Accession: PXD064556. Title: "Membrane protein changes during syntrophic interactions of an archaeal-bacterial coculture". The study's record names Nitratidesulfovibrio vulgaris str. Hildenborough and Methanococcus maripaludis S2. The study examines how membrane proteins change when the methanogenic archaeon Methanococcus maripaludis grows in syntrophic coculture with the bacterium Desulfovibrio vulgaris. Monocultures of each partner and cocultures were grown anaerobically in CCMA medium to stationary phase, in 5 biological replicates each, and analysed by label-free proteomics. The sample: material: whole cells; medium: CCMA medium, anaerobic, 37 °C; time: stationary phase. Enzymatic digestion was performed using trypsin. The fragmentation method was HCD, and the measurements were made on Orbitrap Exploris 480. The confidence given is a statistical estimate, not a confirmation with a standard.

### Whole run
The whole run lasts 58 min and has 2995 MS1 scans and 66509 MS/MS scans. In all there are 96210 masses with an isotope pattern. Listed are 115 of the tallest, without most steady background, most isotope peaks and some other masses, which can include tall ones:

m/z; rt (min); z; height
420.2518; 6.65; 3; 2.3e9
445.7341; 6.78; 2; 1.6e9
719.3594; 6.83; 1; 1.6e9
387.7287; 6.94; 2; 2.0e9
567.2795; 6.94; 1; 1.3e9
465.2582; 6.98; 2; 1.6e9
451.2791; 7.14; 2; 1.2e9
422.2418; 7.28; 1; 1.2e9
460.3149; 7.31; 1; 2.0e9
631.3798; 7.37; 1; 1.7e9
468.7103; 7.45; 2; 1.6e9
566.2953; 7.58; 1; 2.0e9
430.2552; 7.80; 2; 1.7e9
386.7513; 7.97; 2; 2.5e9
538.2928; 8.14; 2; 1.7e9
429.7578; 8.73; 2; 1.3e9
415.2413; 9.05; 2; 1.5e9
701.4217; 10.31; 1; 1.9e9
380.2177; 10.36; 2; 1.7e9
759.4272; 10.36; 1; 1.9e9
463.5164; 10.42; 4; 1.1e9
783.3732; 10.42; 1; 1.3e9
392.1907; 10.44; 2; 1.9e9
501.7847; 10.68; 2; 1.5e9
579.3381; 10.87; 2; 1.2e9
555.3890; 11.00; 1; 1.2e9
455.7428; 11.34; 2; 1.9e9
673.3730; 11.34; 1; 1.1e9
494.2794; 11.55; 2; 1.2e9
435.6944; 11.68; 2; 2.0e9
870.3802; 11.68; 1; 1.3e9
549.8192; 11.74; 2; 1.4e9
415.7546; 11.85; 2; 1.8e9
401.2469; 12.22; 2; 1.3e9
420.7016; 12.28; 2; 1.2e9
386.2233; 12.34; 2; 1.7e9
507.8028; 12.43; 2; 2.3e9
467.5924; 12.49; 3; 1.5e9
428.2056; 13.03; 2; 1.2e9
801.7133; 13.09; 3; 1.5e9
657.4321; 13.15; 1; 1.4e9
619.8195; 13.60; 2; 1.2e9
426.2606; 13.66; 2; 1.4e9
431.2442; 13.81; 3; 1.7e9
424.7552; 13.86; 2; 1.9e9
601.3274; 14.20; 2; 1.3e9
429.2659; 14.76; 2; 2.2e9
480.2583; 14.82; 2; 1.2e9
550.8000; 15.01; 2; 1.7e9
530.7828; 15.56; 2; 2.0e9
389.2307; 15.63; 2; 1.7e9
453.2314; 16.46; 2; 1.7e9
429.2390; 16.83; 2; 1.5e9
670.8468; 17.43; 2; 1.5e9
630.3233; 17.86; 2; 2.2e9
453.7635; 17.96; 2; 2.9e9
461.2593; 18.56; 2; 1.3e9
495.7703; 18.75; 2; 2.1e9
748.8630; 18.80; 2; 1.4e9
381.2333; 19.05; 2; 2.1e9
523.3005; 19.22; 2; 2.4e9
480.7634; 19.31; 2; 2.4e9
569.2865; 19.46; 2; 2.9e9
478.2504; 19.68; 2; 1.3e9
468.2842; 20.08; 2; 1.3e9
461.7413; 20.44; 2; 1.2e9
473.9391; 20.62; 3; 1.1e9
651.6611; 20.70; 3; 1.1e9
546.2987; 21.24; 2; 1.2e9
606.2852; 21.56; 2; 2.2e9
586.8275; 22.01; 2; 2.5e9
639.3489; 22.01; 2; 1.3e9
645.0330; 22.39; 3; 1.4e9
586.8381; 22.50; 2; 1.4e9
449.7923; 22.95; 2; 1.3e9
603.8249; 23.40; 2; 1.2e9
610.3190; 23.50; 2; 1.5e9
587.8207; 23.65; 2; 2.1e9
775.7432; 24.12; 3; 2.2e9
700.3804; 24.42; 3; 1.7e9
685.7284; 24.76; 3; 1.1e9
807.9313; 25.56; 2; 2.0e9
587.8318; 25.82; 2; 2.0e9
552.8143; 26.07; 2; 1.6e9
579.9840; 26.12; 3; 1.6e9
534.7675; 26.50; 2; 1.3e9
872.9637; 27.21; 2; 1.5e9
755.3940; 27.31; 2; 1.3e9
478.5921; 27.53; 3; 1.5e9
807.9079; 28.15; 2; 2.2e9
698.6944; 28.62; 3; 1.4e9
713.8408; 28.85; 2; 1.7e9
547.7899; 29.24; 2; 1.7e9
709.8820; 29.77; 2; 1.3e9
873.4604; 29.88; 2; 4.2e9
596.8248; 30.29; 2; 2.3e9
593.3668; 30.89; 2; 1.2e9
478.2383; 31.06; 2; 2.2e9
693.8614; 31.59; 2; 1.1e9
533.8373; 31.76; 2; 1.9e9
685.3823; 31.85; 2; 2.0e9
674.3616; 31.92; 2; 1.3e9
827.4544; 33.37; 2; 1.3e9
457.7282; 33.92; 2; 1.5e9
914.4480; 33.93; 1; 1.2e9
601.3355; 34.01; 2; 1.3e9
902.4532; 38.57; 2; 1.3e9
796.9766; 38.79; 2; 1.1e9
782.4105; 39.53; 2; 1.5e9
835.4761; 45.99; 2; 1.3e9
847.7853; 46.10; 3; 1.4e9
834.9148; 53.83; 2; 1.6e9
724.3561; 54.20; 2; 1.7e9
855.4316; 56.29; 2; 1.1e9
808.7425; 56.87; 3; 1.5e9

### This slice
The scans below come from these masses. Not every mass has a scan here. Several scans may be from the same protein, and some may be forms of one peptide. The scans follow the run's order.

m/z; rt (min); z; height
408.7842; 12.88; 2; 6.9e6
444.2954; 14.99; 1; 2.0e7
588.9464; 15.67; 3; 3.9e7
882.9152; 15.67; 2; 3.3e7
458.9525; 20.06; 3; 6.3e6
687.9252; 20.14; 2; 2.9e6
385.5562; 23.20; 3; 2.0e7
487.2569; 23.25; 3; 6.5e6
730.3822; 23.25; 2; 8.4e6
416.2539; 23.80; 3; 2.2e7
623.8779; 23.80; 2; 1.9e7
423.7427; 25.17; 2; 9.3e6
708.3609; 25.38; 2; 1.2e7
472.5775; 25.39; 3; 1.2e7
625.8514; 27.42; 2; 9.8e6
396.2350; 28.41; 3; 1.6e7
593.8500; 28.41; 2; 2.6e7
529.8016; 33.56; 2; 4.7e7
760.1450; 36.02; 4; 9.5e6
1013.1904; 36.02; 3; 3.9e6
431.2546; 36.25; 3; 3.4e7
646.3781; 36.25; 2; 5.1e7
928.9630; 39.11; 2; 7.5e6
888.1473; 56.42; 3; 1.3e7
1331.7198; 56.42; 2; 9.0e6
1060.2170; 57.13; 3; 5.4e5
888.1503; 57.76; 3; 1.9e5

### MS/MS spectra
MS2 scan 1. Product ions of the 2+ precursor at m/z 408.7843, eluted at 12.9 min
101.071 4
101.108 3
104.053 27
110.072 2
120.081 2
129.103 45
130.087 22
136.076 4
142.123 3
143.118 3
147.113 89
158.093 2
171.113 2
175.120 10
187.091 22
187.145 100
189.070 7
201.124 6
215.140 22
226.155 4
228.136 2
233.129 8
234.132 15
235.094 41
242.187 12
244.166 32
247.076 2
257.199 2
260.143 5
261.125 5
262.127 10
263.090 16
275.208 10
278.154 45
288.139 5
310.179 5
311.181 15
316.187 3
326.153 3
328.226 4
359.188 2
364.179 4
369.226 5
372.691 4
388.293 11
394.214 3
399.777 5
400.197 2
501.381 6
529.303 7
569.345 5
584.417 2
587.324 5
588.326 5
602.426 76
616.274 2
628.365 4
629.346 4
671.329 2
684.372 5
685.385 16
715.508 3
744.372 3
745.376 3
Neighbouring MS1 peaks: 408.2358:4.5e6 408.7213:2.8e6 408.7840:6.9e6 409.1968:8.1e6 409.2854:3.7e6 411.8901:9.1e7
Peptide matches:
1. TITILKK [85%]
2. TLTLLKK [5%]
Leucine and isoleucine cannot be told apart here.
Ion assignments for the leading candidate: imm K = 101.108, y1-18 = 129.103, y1-17 = 130.087, y1 = 147.113, a2 = 187.145, b2 = 215.140, internal LK = 242.187, y2-18 = 257.199, y2 = 275.208, b3 = 316.187, internal ITI = 328.226, y3 = 388.293, parent-18^2+ = 399.777, y4 = 501.381, y5-18 = 584.417, y5 = 602.426, y6 = 715.508
Apparently also in the isolation window: MGVAVDPK/2 at m/z 408.72, with b2 = 189.070, y2 = 244.166, b3 = 288.139, y5 = 529.303, y6 = 628.365, y7 = 685.385

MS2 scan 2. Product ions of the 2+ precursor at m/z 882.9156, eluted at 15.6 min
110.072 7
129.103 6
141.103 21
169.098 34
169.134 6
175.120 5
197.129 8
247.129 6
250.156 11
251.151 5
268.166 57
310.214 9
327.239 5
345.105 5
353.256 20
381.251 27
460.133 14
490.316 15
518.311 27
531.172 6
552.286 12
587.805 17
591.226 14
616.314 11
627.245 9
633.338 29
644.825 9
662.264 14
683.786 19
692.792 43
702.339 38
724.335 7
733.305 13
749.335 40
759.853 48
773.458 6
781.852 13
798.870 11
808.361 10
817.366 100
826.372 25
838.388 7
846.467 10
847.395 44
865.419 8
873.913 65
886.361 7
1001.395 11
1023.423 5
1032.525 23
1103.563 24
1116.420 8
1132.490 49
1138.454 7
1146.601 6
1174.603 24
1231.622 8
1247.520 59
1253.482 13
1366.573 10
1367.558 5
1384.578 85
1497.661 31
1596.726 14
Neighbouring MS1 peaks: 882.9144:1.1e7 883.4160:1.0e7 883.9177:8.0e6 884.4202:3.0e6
Peptide matches:
1. APVLHDGRGEAAGGDDDL [99%]
Ion assignments: imm H = 110.072, a2 = 141.103, b2 = 169.098, internal PV-28 = 169.134, internal PV = 197.129, y2 = 247.129, b3-18 = 250.156, internal LH = 251.151, b3 = 268.166, internal PVL = 310.214, internal GGDD = 345.105, a4 = 353.256, b4 = 381.251, a5 = 490.316, b5 = 518.311, b11^2+ = 552.286, b12^2+ = 587.805, y6 = 591.226, b13^2+ = 616.314, b6 = 633.338, b14^2+ = 644.825, y7 = 662.264, y14-18^2+ = 683.786, y14^2+ = 692.792, b15^2+ = 702.339, y8 = 733.305, y15^2+ = 749.335, b16^2+ = 759.853, y16^2+ = 798.870, b17-18^2+ = 808.361, b17^2+ = 817.366, y17-18^2+ = 838.388, b8 = 846.467, y17^2+ = 847.395, parent-18^2+ = 873.913, b10 = 1032.525, b11 = 1103.563, y12 = 1132.490, a12 = 1146.601, b12 = 1174.603, b13 = 1231.622, y13 = 1247.520, y14-18 = 1366.573, y14-17 = 1367.558, y14 = 1384.578, y15 = 1497.661, y16 = 1596.726

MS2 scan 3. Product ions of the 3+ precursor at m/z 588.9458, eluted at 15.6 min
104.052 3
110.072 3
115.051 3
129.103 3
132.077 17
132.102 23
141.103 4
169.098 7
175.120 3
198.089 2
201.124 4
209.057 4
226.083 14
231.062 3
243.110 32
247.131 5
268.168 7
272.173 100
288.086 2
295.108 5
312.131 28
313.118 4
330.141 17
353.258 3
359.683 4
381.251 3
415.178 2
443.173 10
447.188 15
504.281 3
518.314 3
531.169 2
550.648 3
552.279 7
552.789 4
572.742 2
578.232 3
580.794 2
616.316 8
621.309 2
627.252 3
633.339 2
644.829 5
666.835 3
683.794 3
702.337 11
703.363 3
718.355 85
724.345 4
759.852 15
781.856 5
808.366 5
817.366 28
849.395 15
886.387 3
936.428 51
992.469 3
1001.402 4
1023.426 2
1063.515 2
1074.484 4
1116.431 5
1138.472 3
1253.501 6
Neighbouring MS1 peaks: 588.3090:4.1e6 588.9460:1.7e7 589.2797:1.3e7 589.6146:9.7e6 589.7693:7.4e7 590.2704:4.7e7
The same neutral mass as scan 2, in a different charge state and at about the same time. The peaks in common include that scan's b6, b11^2+, b13^2+, b14^2+, b15^2+, b16^2+, b17^2+ and y2.
Peptide matches:
1. APVLHDGRGEAAGGDDDL [99%]
Ion assignments: imm H = 110.072, y1 = 132.102, a2 = 141.103, b2 = 169.098, y2 = 247.131, b3 = 268.168, internal GDD = 288.086, a4 = 353.258, b4 = 381.251, b5 = 518.314, b11^2+ = 552.279, b13^2+ = 616.316, b6 = 633.339, b14^2+ = 644.829, y14-18^2+ = 683.794, b15^2+ = 702.337, b16^2+ = 759.852, b17-18^2+ = 808.366, b17^2+ = 817.366
Apparently also in the isolation window: NQSMPAYDPR/2 at m/z 589.77, with y1 = 175.120, b2 = 243.110, y2 = 272.173, b3 = 330.141, y6 = 718.355, y7 = 849.395, y8 = 936.428

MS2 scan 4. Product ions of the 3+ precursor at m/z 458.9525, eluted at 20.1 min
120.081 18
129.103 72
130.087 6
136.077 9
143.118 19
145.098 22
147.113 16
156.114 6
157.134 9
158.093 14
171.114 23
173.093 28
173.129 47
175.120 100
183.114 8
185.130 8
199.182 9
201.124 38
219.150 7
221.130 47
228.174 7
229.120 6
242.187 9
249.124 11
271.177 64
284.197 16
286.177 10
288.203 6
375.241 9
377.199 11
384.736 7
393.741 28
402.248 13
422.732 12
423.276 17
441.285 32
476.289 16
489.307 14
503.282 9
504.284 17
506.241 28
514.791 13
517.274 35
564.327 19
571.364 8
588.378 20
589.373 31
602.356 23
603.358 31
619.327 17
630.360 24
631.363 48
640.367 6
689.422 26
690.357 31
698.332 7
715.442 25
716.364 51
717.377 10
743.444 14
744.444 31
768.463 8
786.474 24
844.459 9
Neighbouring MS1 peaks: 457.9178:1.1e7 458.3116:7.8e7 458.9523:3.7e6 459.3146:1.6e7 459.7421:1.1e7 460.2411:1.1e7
Peptide matches:
1. KFVTLPTVDKVK [99%]
Ion assignments: imm F = 120.081, y1-18 = 129.103, y1-17 = 130.087, y1 = 147.113, y2-18 = 228.174, y5-17^2+ = 286.177, b3 = 375.241, y7-18^2+ = 384.736, y7^2+ = 393.741, b4 = 476.289, y4 = 489.307, b5-18 = 571.364, y5 = 588.378, b5 = 589.373, internal PTVDKV = 640.367, y6 = 689.422, y7-18 = 768.463, y7 = 786.474

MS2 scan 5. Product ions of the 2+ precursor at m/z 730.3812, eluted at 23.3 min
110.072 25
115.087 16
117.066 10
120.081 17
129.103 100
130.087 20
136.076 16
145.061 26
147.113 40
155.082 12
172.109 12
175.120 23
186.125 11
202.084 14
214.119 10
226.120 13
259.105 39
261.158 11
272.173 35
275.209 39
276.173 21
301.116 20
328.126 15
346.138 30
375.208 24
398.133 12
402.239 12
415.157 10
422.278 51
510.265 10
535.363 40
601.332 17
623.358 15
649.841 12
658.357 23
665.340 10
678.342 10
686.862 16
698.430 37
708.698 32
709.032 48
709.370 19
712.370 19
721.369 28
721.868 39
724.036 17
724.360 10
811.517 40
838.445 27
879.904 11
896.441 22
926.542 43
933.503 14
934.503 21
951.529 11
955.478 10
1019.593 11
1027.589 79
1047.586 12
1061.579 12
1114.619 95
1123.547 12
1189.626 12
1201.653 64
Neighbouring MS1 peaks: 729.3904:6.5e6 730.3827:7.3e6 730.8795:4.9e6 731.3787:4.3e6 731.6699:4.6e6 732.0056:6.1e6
Peptide matches:
1. SGNSSTDLYLFKK [99%]
Ion assignments: a2 = 117.066, imm F = 120.081, y1-18 = 129.103, y1-17 = 130.087, imm Y = 136.076, b2 = 145.061, y1 = 147.113, internal NS = 202.084, b3 = 259.105, y2 = 275.209, internal FK = 276.173, b4-18 = 328.126, b4 = 346.138, b5-18 = 415.157, y3 = 422.278, y4 = 535.363, y10^2+ = 601.332, y11-17^2+ = 649.841, y11^2+ = 658.357, y12-17^2+ = 678.342, y12^2+ = 686.862, y5 = 698.430, parent-18^2+ = 721.369, parent-17^2+ = 721.868, y6 = 811.517, y7 = 926.542, y8 = 1027.589, y9 = 1114.619, y10 = 1201.653

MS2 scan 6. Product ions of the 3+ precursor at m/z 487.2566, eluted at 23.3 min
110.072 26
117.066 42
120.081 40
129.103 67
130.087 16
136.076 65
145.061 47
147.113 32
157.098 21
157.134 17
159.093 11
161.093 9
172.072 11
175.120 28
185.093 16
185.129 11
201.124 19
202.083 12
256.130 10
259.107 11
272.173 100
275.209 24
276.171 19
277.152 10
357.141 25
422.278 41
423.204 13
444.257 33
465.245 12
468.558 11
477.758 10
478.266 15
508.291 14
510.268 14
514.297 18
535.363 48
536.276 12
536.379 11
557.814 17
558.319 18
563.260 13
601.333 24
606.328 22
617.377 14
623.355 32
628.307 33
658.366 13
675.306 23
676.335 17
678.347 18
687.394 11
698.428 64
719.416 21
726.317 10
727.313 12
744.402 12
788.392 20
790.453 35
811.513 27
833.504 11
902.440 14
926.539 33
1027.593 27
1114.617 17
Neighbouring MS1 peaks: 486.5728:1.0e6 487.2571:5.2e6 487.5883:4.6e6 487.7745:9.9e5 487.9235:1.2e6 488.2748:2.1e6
Same neutral mass as scan 5, in a different charge state and at about the same time. Recurring here: scan 5's y3, y4, y5, y6, y7, y8, y9 and y10^2+.
Peptide matches:
1. SGNSSTDLYLFKK [99%]
Ion assignments: a2 = 117.066, imm F = 120.081, y1-18 = 129.103, y1-17 = 130.087, imm Y = 136.076, b2 = 145.061, y1 = 147.113, internal GN = 172.072, internal NS = 202.083, b3 = 259.107, y2 = 275.209, internal FK = 276.171, y3 = 422.278, y8^2+ = 514.297, y4 = 535.363, y9^2+ = 557.814, y9^2+ iso1 = 558.319, y10^2+ = 601.333, y12-17^2+ = 678.347, y5 = 698.428, y6 = 811.513, y7 = 926.539, y8 = 1027.593, y9 = 1114.617

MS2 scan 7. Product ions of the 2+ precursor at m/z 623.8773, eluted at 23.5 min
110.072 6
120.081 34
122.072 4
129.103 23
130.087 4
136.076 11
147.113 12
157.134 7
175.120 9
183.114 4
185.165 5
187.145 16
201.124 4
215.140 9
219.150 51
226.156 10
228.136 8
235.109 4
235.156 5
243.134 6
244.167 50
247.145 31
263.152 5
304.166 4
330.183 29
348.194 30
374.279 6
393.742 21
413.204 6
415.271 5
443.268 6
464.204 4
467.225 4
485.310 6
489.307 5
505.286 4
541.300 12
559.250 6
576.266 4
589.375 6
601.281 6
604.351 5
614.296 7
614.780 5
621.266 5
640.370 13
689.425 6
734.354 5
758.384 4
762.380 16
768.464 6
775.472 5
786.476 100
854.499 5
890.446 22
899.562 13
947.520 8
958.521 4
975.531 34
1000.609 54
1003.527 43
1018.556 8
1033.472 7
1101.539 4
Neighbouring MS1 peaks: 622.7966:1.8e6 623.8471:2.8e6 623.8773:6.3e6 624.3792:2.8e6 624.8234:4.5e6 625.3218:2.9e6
Relative to scan 4, the neutral mass is about 128.10 Da lighter. The peaks in common include that scan's y1, y4, y6, y7 and y7^2+. Moved by the same mass: that scan's b3 to 247.145 (b2 here), b4 to 348.194 (b3 here).
Peptide matches:
1. FVTLPTVDKVK [99%]
Ion assignments: imm F = 120.081, y1-18 = 129.103, y1-17 = 130.087, y1 = 147.113, internal VT-18 = 183.114, internal TL-28 = 187.145, internal VT = 201.124, internal TL = 215.140, a2 = 219.150, b2 = 247.145, b3-18 = 330.183, b3 = 348.194, y3 = 374.279, y7^2+ = 393.742, internal PTVD = 413.204, b4-18 = 443.268, y4 = 489.307, internal PTVDK = 541.300, internal PTVDKV = 640.370, y6 = 689.425, y7-18 = 768.464, y7 = 786.476, y8 = 899.562, y9 = 1000.609
Apparently also in the isolation window: TRELFDAGLPK/2 at m/z 623.85, with y2 = 244.167, y5 = 485.310, b6 = 762.380, b8 = 890.446, b9 = 1003.527

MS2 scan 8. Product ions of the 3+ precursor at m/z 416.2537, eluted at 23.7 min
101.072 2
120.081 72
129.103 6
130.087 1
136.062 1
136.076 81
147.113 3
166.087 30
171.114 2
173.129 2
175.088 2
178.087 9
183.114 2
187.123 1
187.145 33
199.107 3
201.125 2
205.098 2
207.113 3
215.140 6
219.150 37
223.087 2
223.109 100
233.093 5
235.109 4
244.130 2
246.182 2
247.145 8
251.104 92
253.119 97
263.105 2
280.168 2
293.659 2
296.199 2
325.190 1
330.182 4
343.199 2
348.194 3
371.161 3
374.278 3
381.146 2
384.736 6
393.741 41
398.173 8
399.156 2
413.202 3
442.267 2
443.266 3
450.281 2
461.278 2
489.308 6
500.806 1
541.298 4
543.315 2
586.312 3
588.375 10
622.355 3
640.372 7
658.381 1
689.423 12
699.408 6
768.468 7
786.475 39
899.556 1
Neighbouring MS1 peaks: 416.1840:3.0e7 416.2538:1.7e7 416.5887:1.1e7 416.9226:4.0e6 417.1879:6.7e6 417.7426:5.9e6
The same neutral mass as scan 7, in a different charge state and at about the same time. Recurring here: scan 7's b3, y1, y3, y4, y6, y7, y7^2+ and y8.
Peptide matches:
1. FVTLPTVDKVK [99%]
Ion assignments: imm F = 120.081, y1-18 = 129.103, y1-17 = 130.087, y1 = 147.113, a2 = 219.150, y2 = 246.182, b2 = 247.145, b3-18 = 330.182, internal VDK = 343.199, b3 = 348.194, y3 = 374.278, y7-18^2+ = 384.736, y7^2+ = 393.741, internal PTVD = 413.202, internal VDKV = 442.267, b4-18 = 443.266, y8^2+ = 450.281, b4 = 461.278, y4 = 489.308, y9^2+ = 500.806, internal PTVDK = 541.298, y5 = 588.375, internal PTVDKV = 640.372, y6 = 689.423, y7-18 = 768.468, y7 = 786.475, y8 = 899.556

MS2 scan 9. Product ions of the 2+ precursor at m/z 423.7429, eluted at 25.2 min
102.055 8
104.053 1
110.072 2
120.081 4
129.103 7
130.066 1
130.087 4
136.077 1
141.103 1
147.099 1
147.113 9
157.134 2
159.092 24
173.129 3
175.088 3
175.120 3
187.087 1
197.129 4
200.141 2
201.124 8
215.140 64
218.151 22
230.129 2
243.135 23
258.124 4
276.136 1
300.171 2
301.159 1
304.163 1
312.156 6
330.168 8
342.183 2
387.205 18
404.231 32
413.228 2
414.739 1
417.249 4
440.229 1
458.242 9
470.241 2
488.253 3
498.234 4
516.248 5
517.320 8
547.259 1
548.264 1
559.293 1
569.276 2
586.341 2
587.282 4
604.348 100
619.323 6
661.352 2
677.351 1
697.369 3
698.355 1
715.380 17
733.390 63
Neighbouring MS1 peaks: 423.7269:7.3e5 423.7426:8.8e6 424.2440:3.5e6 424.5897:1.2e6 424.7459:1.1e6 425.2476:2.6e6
Peptide matches:
1. LESLWAK [99%]
Ion assignments: imm E = 102.055, y1-18 = 129.103, y1-17 = 130.087, y1 = 147.113, imm W = 159.092, y2-18 = 200.141, y2-17 = 201.124, a2 = 215.140, y2 = 218.151, internal WA-28 = 230.129, b2 = 243.135, internal WA = 258.124, internal LW = 300.171, b3-18 = 312.156, b3 = 330.168, y3-17 = 387.205, y3 = 404.231, parent-18^2+ = 414.739, internal SLWA = 458.242, internal ESLW = 516.248, y4 = 517.320, y5-18 = 586.341, y5 = 604.348, y6-18 = 715.380, y6 = 733.390

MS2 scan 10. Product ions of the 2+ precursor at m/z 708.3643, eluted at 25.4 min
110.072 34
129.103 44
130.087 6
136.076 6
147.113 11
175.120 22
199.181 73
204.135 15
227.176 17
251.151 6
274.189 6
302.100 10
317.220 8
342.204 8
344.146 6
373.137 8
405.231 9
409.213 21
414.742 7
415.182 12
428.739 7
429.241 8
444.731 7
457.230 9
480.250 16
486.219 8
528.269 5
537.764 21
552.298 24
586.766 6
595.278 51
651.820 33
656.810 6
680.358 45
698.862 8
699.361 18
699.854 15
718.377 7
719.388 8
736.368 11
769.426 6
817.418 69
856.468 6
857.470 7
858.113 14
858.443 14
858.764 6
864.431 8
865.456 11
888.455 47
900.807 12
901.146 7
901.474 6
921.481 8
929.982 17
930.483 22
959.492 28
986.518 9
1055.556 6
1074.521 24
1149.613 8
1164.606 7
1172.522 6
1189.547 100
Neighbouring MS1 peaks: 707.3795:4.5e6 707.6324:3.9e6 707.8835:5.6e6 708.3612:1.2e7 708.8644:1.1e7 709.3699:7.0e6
Peptide matches:
1. LIDDAAHQFMVR [99%]
Ion assignments: imm H = 110.072, y1 = 175.120, a2 = 199.181, b2 = 227.176, y2 = 274.189, internal DDA = 302.100, b3 = 342.204, internal IDD = 344.146, internal DDAA = 373.137, y3 = 405.231, y6^2+ = 409.213, internal IDDA = 415.182, y7^2+ = 444.731, b4 = 457.230, y8^2+ = 480.250, b5 = 528.269, y9^2+ = 537.764, y4 = 552.298, y10-17^2+ = 586.766, y10^2+ = 595.278, y11^2+ = 651.820, y5 = 680.358, parent-18^2+ = 699.361, parent-17^2+ = 699.854, b7 = 736.368, y6 = 817.418, b8 = 864.431, y7 = 888.455, y8 = 959.492, y9 = 1074.521, y10-17 = 1172.522, y10 = 1189.547

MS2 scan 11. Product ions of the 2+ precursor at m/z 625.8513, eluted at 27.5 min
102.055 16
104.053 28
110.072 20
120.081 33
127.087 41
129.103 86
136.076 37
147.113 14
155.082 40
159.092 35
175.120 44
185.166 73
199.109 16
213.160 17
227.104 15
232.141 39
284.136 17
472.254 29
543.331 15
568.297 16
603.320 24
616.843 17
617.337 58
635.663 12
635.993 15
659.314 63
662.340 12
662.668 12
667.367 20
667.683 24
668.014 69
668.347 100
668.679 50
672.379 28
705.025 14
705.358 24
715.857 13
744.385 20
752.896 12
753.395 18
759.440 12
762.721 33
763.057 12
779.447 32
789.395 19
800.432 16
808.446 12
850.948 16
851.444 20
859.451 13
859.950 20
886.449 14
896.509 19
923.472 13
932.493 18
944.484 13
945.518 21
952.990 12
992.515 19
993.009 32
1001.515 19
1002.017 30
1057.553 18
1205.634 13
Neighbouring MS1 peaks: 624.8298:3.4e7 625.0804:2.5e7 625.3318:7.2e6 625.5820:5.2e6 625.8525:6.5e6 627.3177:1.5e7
Peptide matches:
1. RLSDISQYLR [90%]
Ion assignments: imm Y = 136.076, y1 = 175.120, b4 = 472.254, parent-18^2+ = 616.843, parent-17^2+ = 617.337, b6 = 672.379, y6 = 779.447, b7 = 800.432

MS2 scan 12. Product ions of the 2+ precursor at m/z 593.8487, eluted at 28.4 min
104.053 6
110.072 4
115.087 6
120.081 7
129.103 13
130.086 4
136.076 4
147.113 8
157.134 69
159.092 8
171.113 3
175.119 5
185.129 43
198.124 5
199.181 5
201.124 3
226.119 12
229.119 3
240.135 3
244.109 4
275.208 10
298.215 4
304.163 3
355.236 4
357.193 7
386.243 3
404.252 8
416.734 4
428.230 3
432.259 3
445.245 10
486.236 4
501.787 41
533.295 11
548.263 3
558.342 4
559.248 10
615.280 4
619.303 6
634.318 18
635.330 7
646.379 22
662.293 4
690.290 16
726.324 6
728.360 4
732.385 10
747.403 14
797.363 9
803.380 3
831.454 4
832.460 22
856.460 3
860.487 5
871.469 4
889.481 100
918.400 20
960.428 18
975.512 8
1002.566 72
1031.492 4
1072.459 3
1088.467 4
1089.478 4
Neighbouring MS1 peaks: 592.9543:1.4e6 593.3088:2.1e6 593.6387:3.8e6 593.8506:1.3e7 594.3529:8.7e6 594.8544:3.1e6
Peptide matches:
1. AIIGWLEEKK [99%]
Ion assignments: y1-18 = 129.103, y1-17 = 130.086, y1 = 147.113, a2 = 157.134, imm W = 159.092, internal IG = 171.113, b2 = 185.129, internal GW = 244.109, y2 = 275.208, b3 = 298.215, b4 = 355.236, internal IGW = 357.193, y3-18 = 386.243, y3 = 404.252, y6^2+ = 416.734, y7^2+ = 445.245, internal GWLE = 486.236, y8^2+ = 501.787, y4 = 533.295, y5 = 646.379, y6 = 832.460, y7-18 = 871.469, y7 = 889.481, y8 = 1002.566
Apparently also in the isolation window: RDEASMLDLLSDREK/3 at m/z 593.30, with y3 = 432.259, b5 = 559.248, y5 = 634.318, b6 = 690.290, y6 = 747.403, b7 = 803.380, y7 = 860.487, b8 = 918.400, y8 = 975.512, b9 = 1031.492

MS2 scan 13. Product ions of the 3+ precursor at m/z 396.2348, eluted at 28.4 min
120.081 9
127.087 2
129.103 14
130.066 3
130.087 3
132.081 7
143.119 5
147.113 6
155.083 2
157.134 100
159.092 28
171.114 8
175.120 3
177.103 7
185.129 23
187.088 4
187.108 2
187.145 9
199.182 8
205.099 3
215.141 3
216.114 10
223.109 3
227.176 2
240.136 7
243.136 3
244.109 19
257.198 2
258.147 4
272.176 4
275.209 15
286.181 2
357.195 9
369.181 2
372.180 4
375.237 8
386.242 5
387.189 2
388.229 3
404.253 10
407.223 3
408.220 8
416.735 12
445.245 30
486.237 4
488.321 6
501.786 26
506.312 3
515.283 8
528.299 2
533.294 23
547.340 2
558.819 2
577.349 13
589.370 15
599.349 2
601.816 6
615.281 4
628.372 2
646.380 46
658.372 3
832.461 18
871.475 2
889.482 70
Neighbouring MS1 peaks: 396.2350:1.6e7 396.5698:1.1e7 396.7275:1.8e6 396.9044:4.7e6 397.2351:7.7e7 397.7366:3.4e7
Same neutral mass as scan 12, at another charge and at about the same time. The peaks in common include that scan's y3, y4, y5, y6, y6^2+, y7, y7^2+ and y8^2+.
Peptide matches:
1. AIIGWLEEKK [99%]
Ion assignments: y1-18 = 129.103, y1-17 = 130.087, internal IG-28 = 143.119, y1 = 147.113, a2 = 157.134, imm W = 159.092, internal IG = 171.114, b2 = 185.129, internal II-28 = 199.182, internal LE-28 = 215.141, internal GW-28 = 216.114, internal II = 227.176, internal LE = 243.136, internal GW = 244.109, y2-18 = 257.198, y4-18^2+ = 258.147, y2 = 275.209, internal IGW = 357.195, internal EEK-18 = 369.181, internal LEE = 372.180, y3-18 = 386.242, internal EEK = 387.189, y3 = 404.253, y6-17^2+ = 408.220, y6^2+ = 416.735, y7^2+ = 445.245, internal GWLE = 486.237, y8^2+ = 501.786, y4-18 = 515.283, y4 = 533.294, y5-18 = 628.372, y5 = 646.380, y6 = 832.461, y7-18 = 871.475, y7 = 889.482

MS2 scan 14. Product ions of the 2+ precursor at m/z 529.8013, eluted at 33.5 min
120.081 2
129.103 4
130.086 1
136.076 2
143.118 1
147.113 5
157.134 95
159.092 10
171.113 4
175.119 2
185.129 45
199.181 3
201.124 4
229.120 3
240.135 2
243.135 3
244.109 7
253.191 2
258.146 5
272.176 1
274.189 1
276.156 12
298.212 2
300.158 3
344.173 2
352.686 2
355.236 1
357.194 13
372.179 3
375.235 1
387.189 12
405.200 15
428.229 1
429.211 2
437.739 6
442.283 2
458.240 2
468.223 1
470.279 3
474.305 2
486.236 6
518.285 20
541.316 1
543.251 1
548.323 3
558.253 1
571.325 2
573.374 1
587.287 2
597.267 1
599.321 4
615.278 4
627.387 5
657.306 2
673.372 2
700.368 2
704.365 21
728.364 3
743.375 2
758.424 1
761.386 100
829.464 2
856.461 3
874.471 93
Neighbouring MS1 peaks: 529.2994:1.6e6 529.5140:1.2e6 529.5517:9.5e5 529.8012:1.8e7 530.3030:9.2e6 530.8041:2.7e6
Compared with scan 13, the neutral mass is about 128.09 Da lighter. The peaks in common include that scan's b2 and y1. Shifted by that mass, divided by the ion's charge: that scan's y3 to 276.156 (y2 here), y4 to 405.200 (y3 here), y5 to 518.285 (y4 here), y6 to 704.365 (y5 here), y6^2+ to 352.686 (y5^2+ here).
Peptide matches:
1. AIIGWLEEK [99%]
Ion assignments: y1-18 = 129.103, y1-17 = 130.086, internal IG-28 = 143.118, y1 = 147.113, a2 = 157.134, imm W = 159.092, internal IG = 171.113, b2 = 185.129, internal LE = 243.135, internal GW = 244.109, y2-18 = 258.146, y2 = 276.156, b3 = 298.212, y5-17^2+ = 344.173, y5^2+ = 352.686, b4 = 355.236, internal IGW = 357.194, internal LEE = 372.179, y3-18 = 387.189, y3 = 405.200, y7^2+ = 437.739, internal IIGW = 470.279, internal GWLE = 486.236, y4 = 518.285, b5 = 541.316, y5 = 704.365, y6-18 = 743.375, y6 = 761.386, y7-18 = 856.461, y7 = 874.471

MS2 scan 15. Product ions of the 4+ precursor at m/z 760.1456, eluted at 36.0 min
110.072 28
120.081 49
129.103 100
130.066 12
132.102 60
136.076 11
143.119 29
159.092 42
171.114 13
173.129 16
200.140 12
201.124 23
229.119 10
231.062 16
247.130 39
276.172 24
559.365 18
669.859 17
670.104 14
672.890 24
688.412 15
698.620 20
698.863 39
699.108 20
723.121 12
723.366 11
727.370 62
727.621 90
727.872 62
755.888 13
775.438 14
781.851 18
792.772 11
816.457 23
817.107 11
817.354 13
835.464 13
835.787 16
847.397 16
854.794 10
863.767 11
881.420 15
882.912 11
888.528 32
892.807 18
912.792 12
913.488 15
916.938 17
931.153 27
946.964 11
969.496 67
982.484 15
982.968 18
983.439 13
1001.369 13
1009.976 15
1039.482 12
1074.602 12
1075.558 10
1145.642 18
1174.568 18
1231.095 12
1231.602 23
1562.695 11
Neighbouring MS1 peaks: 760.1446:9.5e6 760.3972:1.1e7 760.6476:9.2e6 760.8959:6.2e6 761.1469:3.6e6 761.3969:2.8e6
Peptide matches:
1. GLFKLESLWAKAPVLHDGRGEAAGGDDDL [99%]
Ion assignments: imm H = 110.072, imm F = 120.081, y1 = 132.102, a2 = 143.119, imm W = 159.092, b2 = 171.114, internal SL-28 = 173.129, internal AK = 200.140, internal SL = 201.124, y2-18 = 229.119, internal DD = 231.062, y2 = 247.130, internal FK = 276.172, b5 = 559.365, b12^2+ = 672.890, b6 = 688.412, parent-17^4+ = 755.888, b7 = 775.438, b22^3+ = 792.772, b23^3+ = 816.457, b24^3+ = 835.464, y17^2+ = 847.397, y18^2+ = 882.912, b8 = 888.528, b26^3+ = 892.807, b27^3+ = 931.153, y19^2+ = 946.964, b28^3+ = 969.496, y20^2+ = 982.484, b9 = 1074.602, b10 = 1145.642, y24-18^2+ = 1231.095, y24-17^2+ = 1231.602

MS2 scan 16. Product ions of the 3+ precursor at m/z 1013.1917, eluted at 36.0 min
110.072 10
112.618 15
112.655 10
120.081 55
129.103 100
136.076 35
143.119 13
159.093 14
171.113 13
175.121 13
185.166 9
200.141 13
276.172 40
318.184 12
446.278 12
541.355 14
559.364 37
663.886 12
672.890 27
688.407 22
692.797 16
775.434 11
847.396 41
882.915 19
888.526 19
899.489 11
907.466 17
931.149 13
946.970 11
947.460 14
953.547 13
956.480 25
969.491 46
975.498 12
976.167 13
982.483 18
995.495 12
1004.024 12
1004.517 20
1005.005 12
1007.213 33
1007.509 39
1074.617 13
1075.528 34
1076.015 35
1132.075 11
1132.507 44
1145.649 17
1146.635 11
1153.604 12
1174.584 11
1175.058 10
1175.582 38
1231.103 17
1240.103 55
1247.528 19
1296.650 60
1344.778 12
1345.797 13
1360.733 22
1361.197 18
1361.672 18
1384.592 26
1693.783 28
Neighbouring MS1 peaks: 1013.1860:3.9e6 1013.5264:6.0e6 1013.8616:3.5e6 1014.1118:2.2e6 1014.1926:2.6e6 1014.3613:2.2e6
Same neutral mass as scan 15, at another charge and at about the same time. Recurring here: scan 15's b8, b9, b10, b12^2+, y17^2+, y18^2+, y19^2+ and y20^2+.
Peptide matches:
1. GLFKLESLWAKAPVLHDGRGEAAGGDDDL [99%]
Ion assignments: imm H = 110.072, imm F = 120.081, a2 = 143.119, imm W = 159.093, b2 = 171.113, internal AK = 200.141, internal FK = 276.172, b3 = 318.184, b4 = 446.278, b5-18 = 541.355, b5 = 559.364, b12-18^2+ = 663.886, b12^2+ = 672.890, b6 = 688.407, y14^2+ = 692.797, b7 = 775.434, y17^2+ = 847.396, y18^2+ = 882.915, b8 = 888.526, y26^3+ = 907.466, y19^2+ = 946.970, b17^2+ = 953.547, y20^2+ = 982.483, parent-17^3+ = 1007.509, b9 = 1074.617, y21^2+ = 1075.528, y22^2+ = 1132.075, y12 = 1132.507, b10 = 1145.649, y23^2+ = 1175.582, y24-18^2+ = 1231.103, y24^2+ = 1240.103, y13 = 1247.528, y25^2+ = 1296.650, b12 = 1344.778, y14 = 1384.592, y17 = 1693.783

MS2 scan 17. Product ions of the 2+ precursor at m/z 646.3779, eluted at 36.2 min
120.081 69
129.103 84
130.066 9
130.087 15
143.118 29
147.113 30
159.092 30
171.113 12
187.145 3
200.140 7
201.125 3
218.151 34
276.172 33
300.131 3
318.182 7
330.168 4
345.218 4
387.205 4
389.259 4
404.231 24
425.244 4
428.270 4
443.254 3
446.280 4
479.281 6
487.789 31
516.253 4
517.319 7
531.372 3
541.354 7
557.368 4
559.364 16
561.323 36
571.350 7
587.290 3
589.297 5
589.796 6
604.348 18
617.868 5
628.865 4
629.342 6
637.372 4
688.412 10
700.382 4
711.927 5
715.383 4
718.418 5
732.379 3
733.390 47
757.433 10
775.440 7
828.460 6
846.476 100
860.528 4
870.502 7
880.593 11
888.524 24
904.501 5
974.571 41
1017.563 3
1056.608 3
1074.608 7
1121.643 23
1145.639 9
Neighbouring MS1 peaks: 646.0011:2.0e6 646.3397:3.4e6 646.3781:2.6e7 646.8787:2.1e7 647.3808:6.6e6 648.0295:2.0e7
Relative to scan 9, this peptide measures about 445.27 Da heavier. Shared peaks include that scan's y1, y2, y3, y4, y5 and y6. Shifted by that mass: scan 9's b2 to 688.412 (b6 here), b3 to 775.440 (b7 here).
Peptide matches:
1. GLFKLESLWAK [99%]
Ion assignments: imm F = 120.081, y1-18 = 129.103, y1-17 = 130.087, a2 = 143.118, y1 = 147.113, imm W = 159.092, b2 = 171.113, y2-18 = 200.140, y2-17 = 201.125, y2 = 218.151, internal FK = 276.172, b3 = 318.182, internal LES = 330.168, y3-17 = 387.205, internal LFK = 389.259, y3 = 404.231, b4-18 = 428.270, internal LESL = 443.254, b4 = 446.280, y8-17^2+ = 479.281, y8^2+ = 487.789, y4 = 517.319, b5-18 = 541.354, b5 = 559.364, y9^2+ = 561.323, y5 = 604.348, y10^2+ = 617.868, parent-18^2+ = 637.372, b6 = 688.412, y6-18 = 715.383, y6 = 733.390, b7-18 = 757.433, b7 = 775.440, y7-18 = 828.460, y7 = 846.476, a8 = 860.528, b8 = 888.524, y8 = 974.571, b9 = 1074.608, y9 = 1121.643, b10 = 1145.639

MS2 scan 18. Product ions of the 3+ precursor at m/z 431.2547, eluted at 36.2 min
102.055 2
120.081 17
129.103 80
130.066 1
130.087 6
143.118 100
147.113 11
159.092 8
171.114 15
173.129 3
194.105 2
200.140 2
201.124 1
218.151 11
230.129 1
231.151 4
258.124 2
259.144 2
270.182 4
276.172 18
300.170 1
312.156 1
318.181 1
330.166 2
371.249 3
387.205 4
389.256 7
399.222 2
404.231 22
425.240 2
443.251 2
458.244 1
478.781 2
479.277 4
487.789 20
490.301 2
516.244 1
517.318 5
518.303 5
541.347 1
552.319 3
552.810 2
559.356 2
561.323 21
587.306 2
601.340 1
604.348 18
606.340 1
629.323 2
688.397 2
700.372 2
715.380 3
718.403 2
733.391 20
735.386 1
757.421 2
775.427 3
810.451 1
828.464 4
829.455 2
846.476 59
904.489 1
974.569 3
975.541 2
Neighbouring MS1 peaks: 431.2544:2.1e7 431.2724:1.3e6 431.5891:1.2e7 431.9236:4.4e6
Same neutral mass as scan 17, in a different charge state and at about the same time. Recurring here: scan 17's y3, y4, y5, y6, y7, y8, y8^2+ and y9^2+.
Peptide matches:
1. GLFKLESLWAK [99%]
Ion assignments: imm E = 102.055, imm F = 120.081, y1-18 = 129.103, y1-17 = 130.087, a2 = 143.118, y1 = 147.113, imm W = 159.092, b2 = 171.114, y3-17^2+ = 194.105, y2-18 = 200.140, y2-17 = 201.124, y2 = 218.151, internal WA-28 = 230.129, internal WA = 258.124, internal FK = 276.172, b3-18 = 300.170, internal LES-18 = 312.156, b3 = 318.181, internal LES = 330.166, y3-17 = 387.205, internal LFK = 389.256, y3 = 404.231, internal LESL = 443.251, internal SLWA = 458.244, y8-18^2+ = 478.781, y8-17^2+ = 479.277, y8^2+ = 487.789, internal ESLW = 516.244, y4 = 517.318, internal FKLE = 518.303, b5-18 = 541.347, y9-18^2+ = 552.319, y9-17^2+ = 552.810, b5 = 559.356, y9^2+ = 561.323, y5 = 604.348, y6-18 = 715.380, y6 = 733.391, b7-18 = 757.421, y7-18 = 828.464, y7-17 = 829.455, y7 = 846.476, y8 = 974.569

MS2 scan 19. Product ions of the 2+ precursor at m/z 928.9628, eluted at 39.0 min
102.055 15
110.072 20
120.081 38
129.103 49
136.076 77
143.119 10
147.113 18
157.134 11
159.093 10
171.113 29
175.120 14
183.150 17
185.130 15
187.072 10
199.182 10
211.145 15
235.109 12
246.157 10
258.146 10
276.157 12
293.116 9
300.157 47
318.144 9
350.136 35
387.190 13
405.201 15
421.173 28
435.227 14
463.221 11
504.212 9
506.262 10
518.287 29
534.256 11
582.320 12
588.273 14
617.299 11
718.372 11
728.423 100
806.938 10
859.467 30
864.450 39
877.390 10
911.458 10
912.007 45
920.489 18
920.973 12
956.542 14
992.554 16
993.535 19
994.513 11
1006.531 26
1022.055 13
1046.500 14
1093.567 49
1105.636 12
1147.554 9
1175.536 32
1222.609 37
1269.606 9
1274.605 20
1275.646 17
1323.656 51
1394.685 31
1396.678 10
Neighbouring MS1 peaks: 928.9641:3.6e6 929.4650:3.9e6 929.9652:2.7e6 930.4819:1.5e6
Peptide matches:
1. IGEYATESFMPILEEK [99%]
Ion assignments: imm E = 102.055, imm F = 120.081, y1-18 = 129.103, imm Y = 136.076, a2 = 143.119, y1 = 147.113, b2 = 171.113, internal PI-28 = 183.150, internal GE = 187.072, internal PI = 211.145, internal YA = 235.109, y2-18 = 258.146, y2 = 276.157, internal EY = 293.116, b3 = 300.157, internal GEY = 350.136, y3-18 = 387.190, y3 = 405.201, internal GEYA = 421.173, a4 = 435.227, b4 = 463.221, a5 = 506.262, y4 = 518.287, b5 = 534.256, internal PILEE = 582.320, b6-18 = 617.299, y6 = 728.423, y7 = 859.467, y8 = 1006.531, y9 = 1093.567, y10 = 1222.609, y11 = 1323.656, y12 = 1394.685

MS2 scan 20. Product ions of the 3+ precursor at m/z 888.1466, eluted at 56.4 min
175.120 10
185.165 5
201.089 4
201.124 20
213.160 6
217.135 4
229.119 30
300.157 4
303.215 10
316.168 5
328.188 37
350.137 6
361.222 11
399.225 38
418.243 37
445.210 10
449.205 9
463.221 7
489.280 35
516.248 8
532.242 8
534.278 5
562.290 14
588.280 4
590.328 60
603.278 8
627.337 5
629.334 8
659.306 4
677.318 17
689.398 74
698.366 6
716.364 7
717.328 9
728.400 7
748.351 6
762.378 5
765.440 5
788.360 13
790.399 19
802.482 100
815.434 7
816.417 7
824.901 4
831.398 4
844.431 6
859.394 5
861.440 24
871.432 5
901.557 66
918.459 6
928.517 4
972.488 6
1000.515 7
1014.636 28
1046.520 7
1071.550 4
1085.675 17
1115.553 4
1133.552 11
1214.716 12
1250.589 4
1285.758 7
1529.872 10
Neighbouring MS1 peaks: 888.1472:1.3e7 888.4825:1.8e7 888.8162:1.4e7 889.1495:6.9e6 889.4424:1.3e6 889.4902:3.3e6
Peptide matches:
1. DIVAYDLAGQSPFAEALVIVTAGSVR [99%]
Ion assignments: y1 = 175.120, internal IV-28 = 185.165, internal AE = 201.089, a2 = 201.124, internal IV = 213.160, b2 = 229.119, internal DLA = 300.157, internal PFA = 316.168, b3 = 328.188, internal AYD = 350.137, y3 = 361.222, b4 = 399.225, y4 = 418.243, internal PFAE = 445.210, internal VAYD = 449.205, internal AYDL = 463.221, y5 = 489.280, internal PFAEA = 516.248, b5 = 562.290, y6 = 590.328, internal PFAEAL = 629.334, b6-18 = 659.306, b6 = 677.318, y7 = 689.398, y15^2+ = 765.440, b7 = 790.399, y8 = 802.482, b8 = 861.440, y9 = 901.557, b9 = 918.459, y10 = 1014.636, b10 = 1046.520, y11 = 1085.675, b11 = 1133.552, y12 = 1214.716, y13 = 1285.758, y15 = 1529.872

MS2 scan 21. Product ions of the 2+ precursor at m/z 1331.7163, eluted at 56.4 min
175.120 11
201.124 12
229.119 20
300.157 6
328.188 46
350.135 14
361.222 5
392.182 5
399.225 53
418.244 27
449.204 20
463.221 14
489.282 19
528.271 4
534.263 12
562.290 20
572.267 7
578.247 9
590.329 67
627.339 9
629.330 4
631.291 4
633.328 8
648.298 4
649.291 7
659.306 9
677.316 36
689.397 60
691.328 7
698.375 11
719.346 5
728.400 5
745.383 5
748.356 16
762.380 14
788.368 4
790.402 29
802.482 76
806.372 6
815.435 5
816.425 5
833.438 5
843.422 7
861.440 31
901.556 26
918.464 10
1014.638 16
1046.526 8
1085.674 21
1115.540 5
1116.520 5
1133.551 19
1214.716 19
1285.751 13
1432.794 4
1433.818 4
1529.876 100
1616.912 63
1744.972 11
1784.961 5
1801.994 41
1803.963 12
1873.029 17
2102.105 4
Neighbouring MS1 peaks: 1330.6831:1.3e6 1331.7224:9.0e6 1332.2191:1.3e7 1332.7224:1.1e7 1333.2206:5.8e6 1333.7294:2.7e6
Same neutral mass as scan 20, in a different charge state and at about the same time. Shared peaks include that scan's y7, y8, y9, y10, y11, y12, y13 and y15.
Peptide matches:
1. DIVAYDLAGQSPFAEALVIVTAGSVR [99%]
Ion assignments: y1 = 175.120, a2 = 201.124, b2 = 229.119, internal DLA = 300.157, b3 = 328.188, internal AYD = 350.135, y3 = 361.222, internal YDL = 392.182, b4 = 399.225, y4 = 418.244, internal VAYD = 449.204, internal AYDL = 463.221, y5 = 489.282, b5 = 562.290, y6 = 590.329, internal PFAEAL = 629.330, b6-18 = 659.306, b6 = 677.316, y7 = 689.397, b7 = 790.402, y8 = 802.482, b8-18 = 843.422, b8 = 861.440, y9 = 901.556, b9 = 918.464, y10 = 1014.638, b10 = 1046.526, y11 = 1085.674, b11-18 = 1115.540, b11-17 = 1116.520, b11 = 1133.551, y12 = 1214.716, y13 = 1285.751, y15 = 1529.876, y16 = 1616.912, y17 = 1744.972, y18-17 = 1784.961, y18 = 1801.994, y19 = 1873.029

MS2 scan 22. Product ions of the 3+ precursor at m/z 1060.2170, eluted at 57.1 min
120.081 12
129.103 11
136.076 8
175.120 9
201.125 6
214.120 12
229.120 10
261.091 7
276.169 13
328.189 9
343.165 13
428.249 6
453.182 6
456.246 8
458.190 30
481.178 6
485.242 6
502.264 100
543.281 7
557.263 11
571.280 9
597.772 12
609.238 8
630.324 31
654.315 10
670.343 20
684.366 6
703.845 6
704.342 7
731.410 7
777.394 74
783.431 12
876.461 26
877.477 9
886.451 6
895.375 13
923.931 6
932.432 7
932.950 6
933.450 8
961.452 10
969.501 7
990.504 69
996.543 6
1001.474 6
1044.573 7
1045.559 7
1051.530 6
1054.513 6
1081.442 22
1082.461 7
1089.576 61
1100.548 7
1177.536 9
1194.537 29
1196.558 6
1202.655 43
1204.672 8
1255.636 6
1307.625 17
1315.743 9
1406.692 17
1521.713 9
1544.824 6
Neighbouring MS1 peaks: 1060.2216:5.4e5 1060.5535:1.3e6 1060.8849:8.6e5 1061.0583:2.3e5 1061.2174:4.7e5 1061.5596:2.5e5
Peptide matches:
1. MEGYQTGQWILVDLNDIIVNVFQPETR [90%]
Ion assignments: imm F = 120.081, imm Y = 136.076, y1 = 175.120, internal DL-28 = 201.125, internal VN = 214.120, internal DL = 229.120, b2 = 261.091, y2 = 276.169, internal LVD = 328.189, internal DLN = 343.165, a4 = 453.182, internal LNDI = 456.246, internal DLND = 458.190, b4 = 481.178, y4-17 = 485.242, y4 = 502.264, b5 = 609.238, y5 = 630.324, y6 = 777.394, y7 = 876.461, b8 = 895.375, y8 = 990.504, b9 = 1081.442, y9 = 1089.576, b10 = 1194.537, y10 = 1202.655, b11 = 1307.625, y11 = 1315.743, b12 = 1406.692, b13 = 1521.713, y13 = 1544.824

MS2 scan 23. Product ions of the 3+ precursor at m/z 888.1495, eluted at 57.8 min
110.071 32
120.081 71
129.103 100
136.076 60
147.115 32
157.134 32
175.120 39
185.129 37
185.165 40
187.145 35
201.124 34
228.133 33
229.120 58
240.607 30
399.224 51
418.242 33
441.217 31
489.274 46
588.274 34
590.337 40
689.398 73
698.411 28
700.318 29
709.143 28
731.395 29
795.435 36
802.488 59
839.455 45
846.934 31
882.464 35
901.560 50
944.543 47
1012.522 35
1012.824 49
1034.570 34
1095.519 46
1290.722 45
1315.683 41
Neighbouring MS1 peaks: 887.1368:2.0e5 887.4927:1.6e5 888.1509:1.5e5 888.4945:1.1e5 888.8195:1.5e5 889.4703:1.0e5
The same neutral mass as scan 21, in a different charge state. The peaks in common include that scan's b4, y1, y4, y5, y6, y7, y8 and y9.
Peptide matches:
1. DIVAYDLAGQSPFAEALVIVTAGSVR [90%]
Ion assignments: imm F = 120.081, imm Y = 136.076, internal LA-28 = 157.134, y1 = 175.120, internal LA = 185.129, a2 = 201.124, b2 = 229.120, b4 = 399.224, y4 = 418.242, y5 = 489.274, y6 = 590.337, y7 = 689.398, y8 = 802.488, parent-17^3+ = 882.464, y9 = 901.560

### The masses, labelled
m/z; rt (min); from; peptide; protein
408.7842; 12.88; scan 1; TITILKK; prf1
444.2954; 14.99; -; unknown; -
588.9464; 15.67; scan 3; APVLHDGRGEAAGGDDDL; rsfS
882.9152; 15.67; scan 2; APVLHDGRGEAAGGDDDL; rsfS
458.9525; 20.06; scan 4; KFVTLPTVDKVK; rsfS
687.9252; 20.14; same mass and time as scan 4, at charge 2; KFVTLPTVDKVK; rsfS
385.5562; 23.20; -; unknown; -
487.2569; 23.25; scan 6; SGNSSTDLYLFKK; prf1
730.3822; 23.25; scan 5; SGNSSTDLYLFKK; prf1
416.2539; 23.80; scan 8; FVTLPTVDKVK; rsfS
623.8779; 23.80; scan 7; FVTLPTVDKVK; rsfS
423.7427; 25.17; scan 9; LESLWAK; rsfS
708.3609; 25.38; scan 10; LIDDAAHQFMVR; prf1
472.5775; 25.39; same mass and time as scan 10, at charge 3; LIDDAAHQFMVR; prf1
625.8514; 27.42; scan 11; RLSDISQYLR; prf1
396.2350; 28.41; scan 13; AIIGWLEEKK; rsfS
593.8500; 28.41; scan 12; AIIGWLEEKK; rsfS
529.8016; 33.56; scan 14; AIIGWLEEK; rsfS
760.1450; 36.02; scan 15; GLFKLESLWAKAPVLHDGRGEAAGGDDDL; rsfS
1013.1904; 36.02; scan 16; GLFKLESLWAKAPVLHDGRGEAAGGDDDL; rsfS
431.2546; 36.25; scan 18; GLFKLESLWAK; rsfS
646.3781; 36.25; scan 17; GLFKLESLWAK; rsfS
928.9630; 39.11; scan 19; IGEYATESFMPILEEK; prf1
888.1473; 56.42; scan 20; DIVAYDLAGQSPFAEALVIVTAGSVR; rsfS
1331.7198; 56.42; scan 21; DIVAYDLAGQSPFAEALVIVTAGSVR; rsfS
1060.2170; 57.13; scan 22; MEGYQTGQWILVDLNDIIVNVFQPETR; rsfS
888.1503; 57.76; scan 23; DIVAYDLAGQSPFAEALVIVTAGSVR; rsfS

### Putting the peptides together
- Scans 1, 5, 6, 10, 11 and 19: 5 peptides of Peptide chain release factor subunit 1 (prf1, P61731, Methanococcus maripaludis). These scans cover residues 2-14, 39-48, 161-167 and 189-216 of its 419 residues.
- Scans 2, 3, 4, 7, 8, 9, 12, 13, 14, 15, 16, 17, 18, 20, 21, 22 and 23: 10 peptides of Ribosomal silencing factor RsfS (rsfS, Q72BL7, Nitratidesulfovibrio vulgaris). These scans cover residues 7-28, 31-56 and 79-134 of its 134 residues.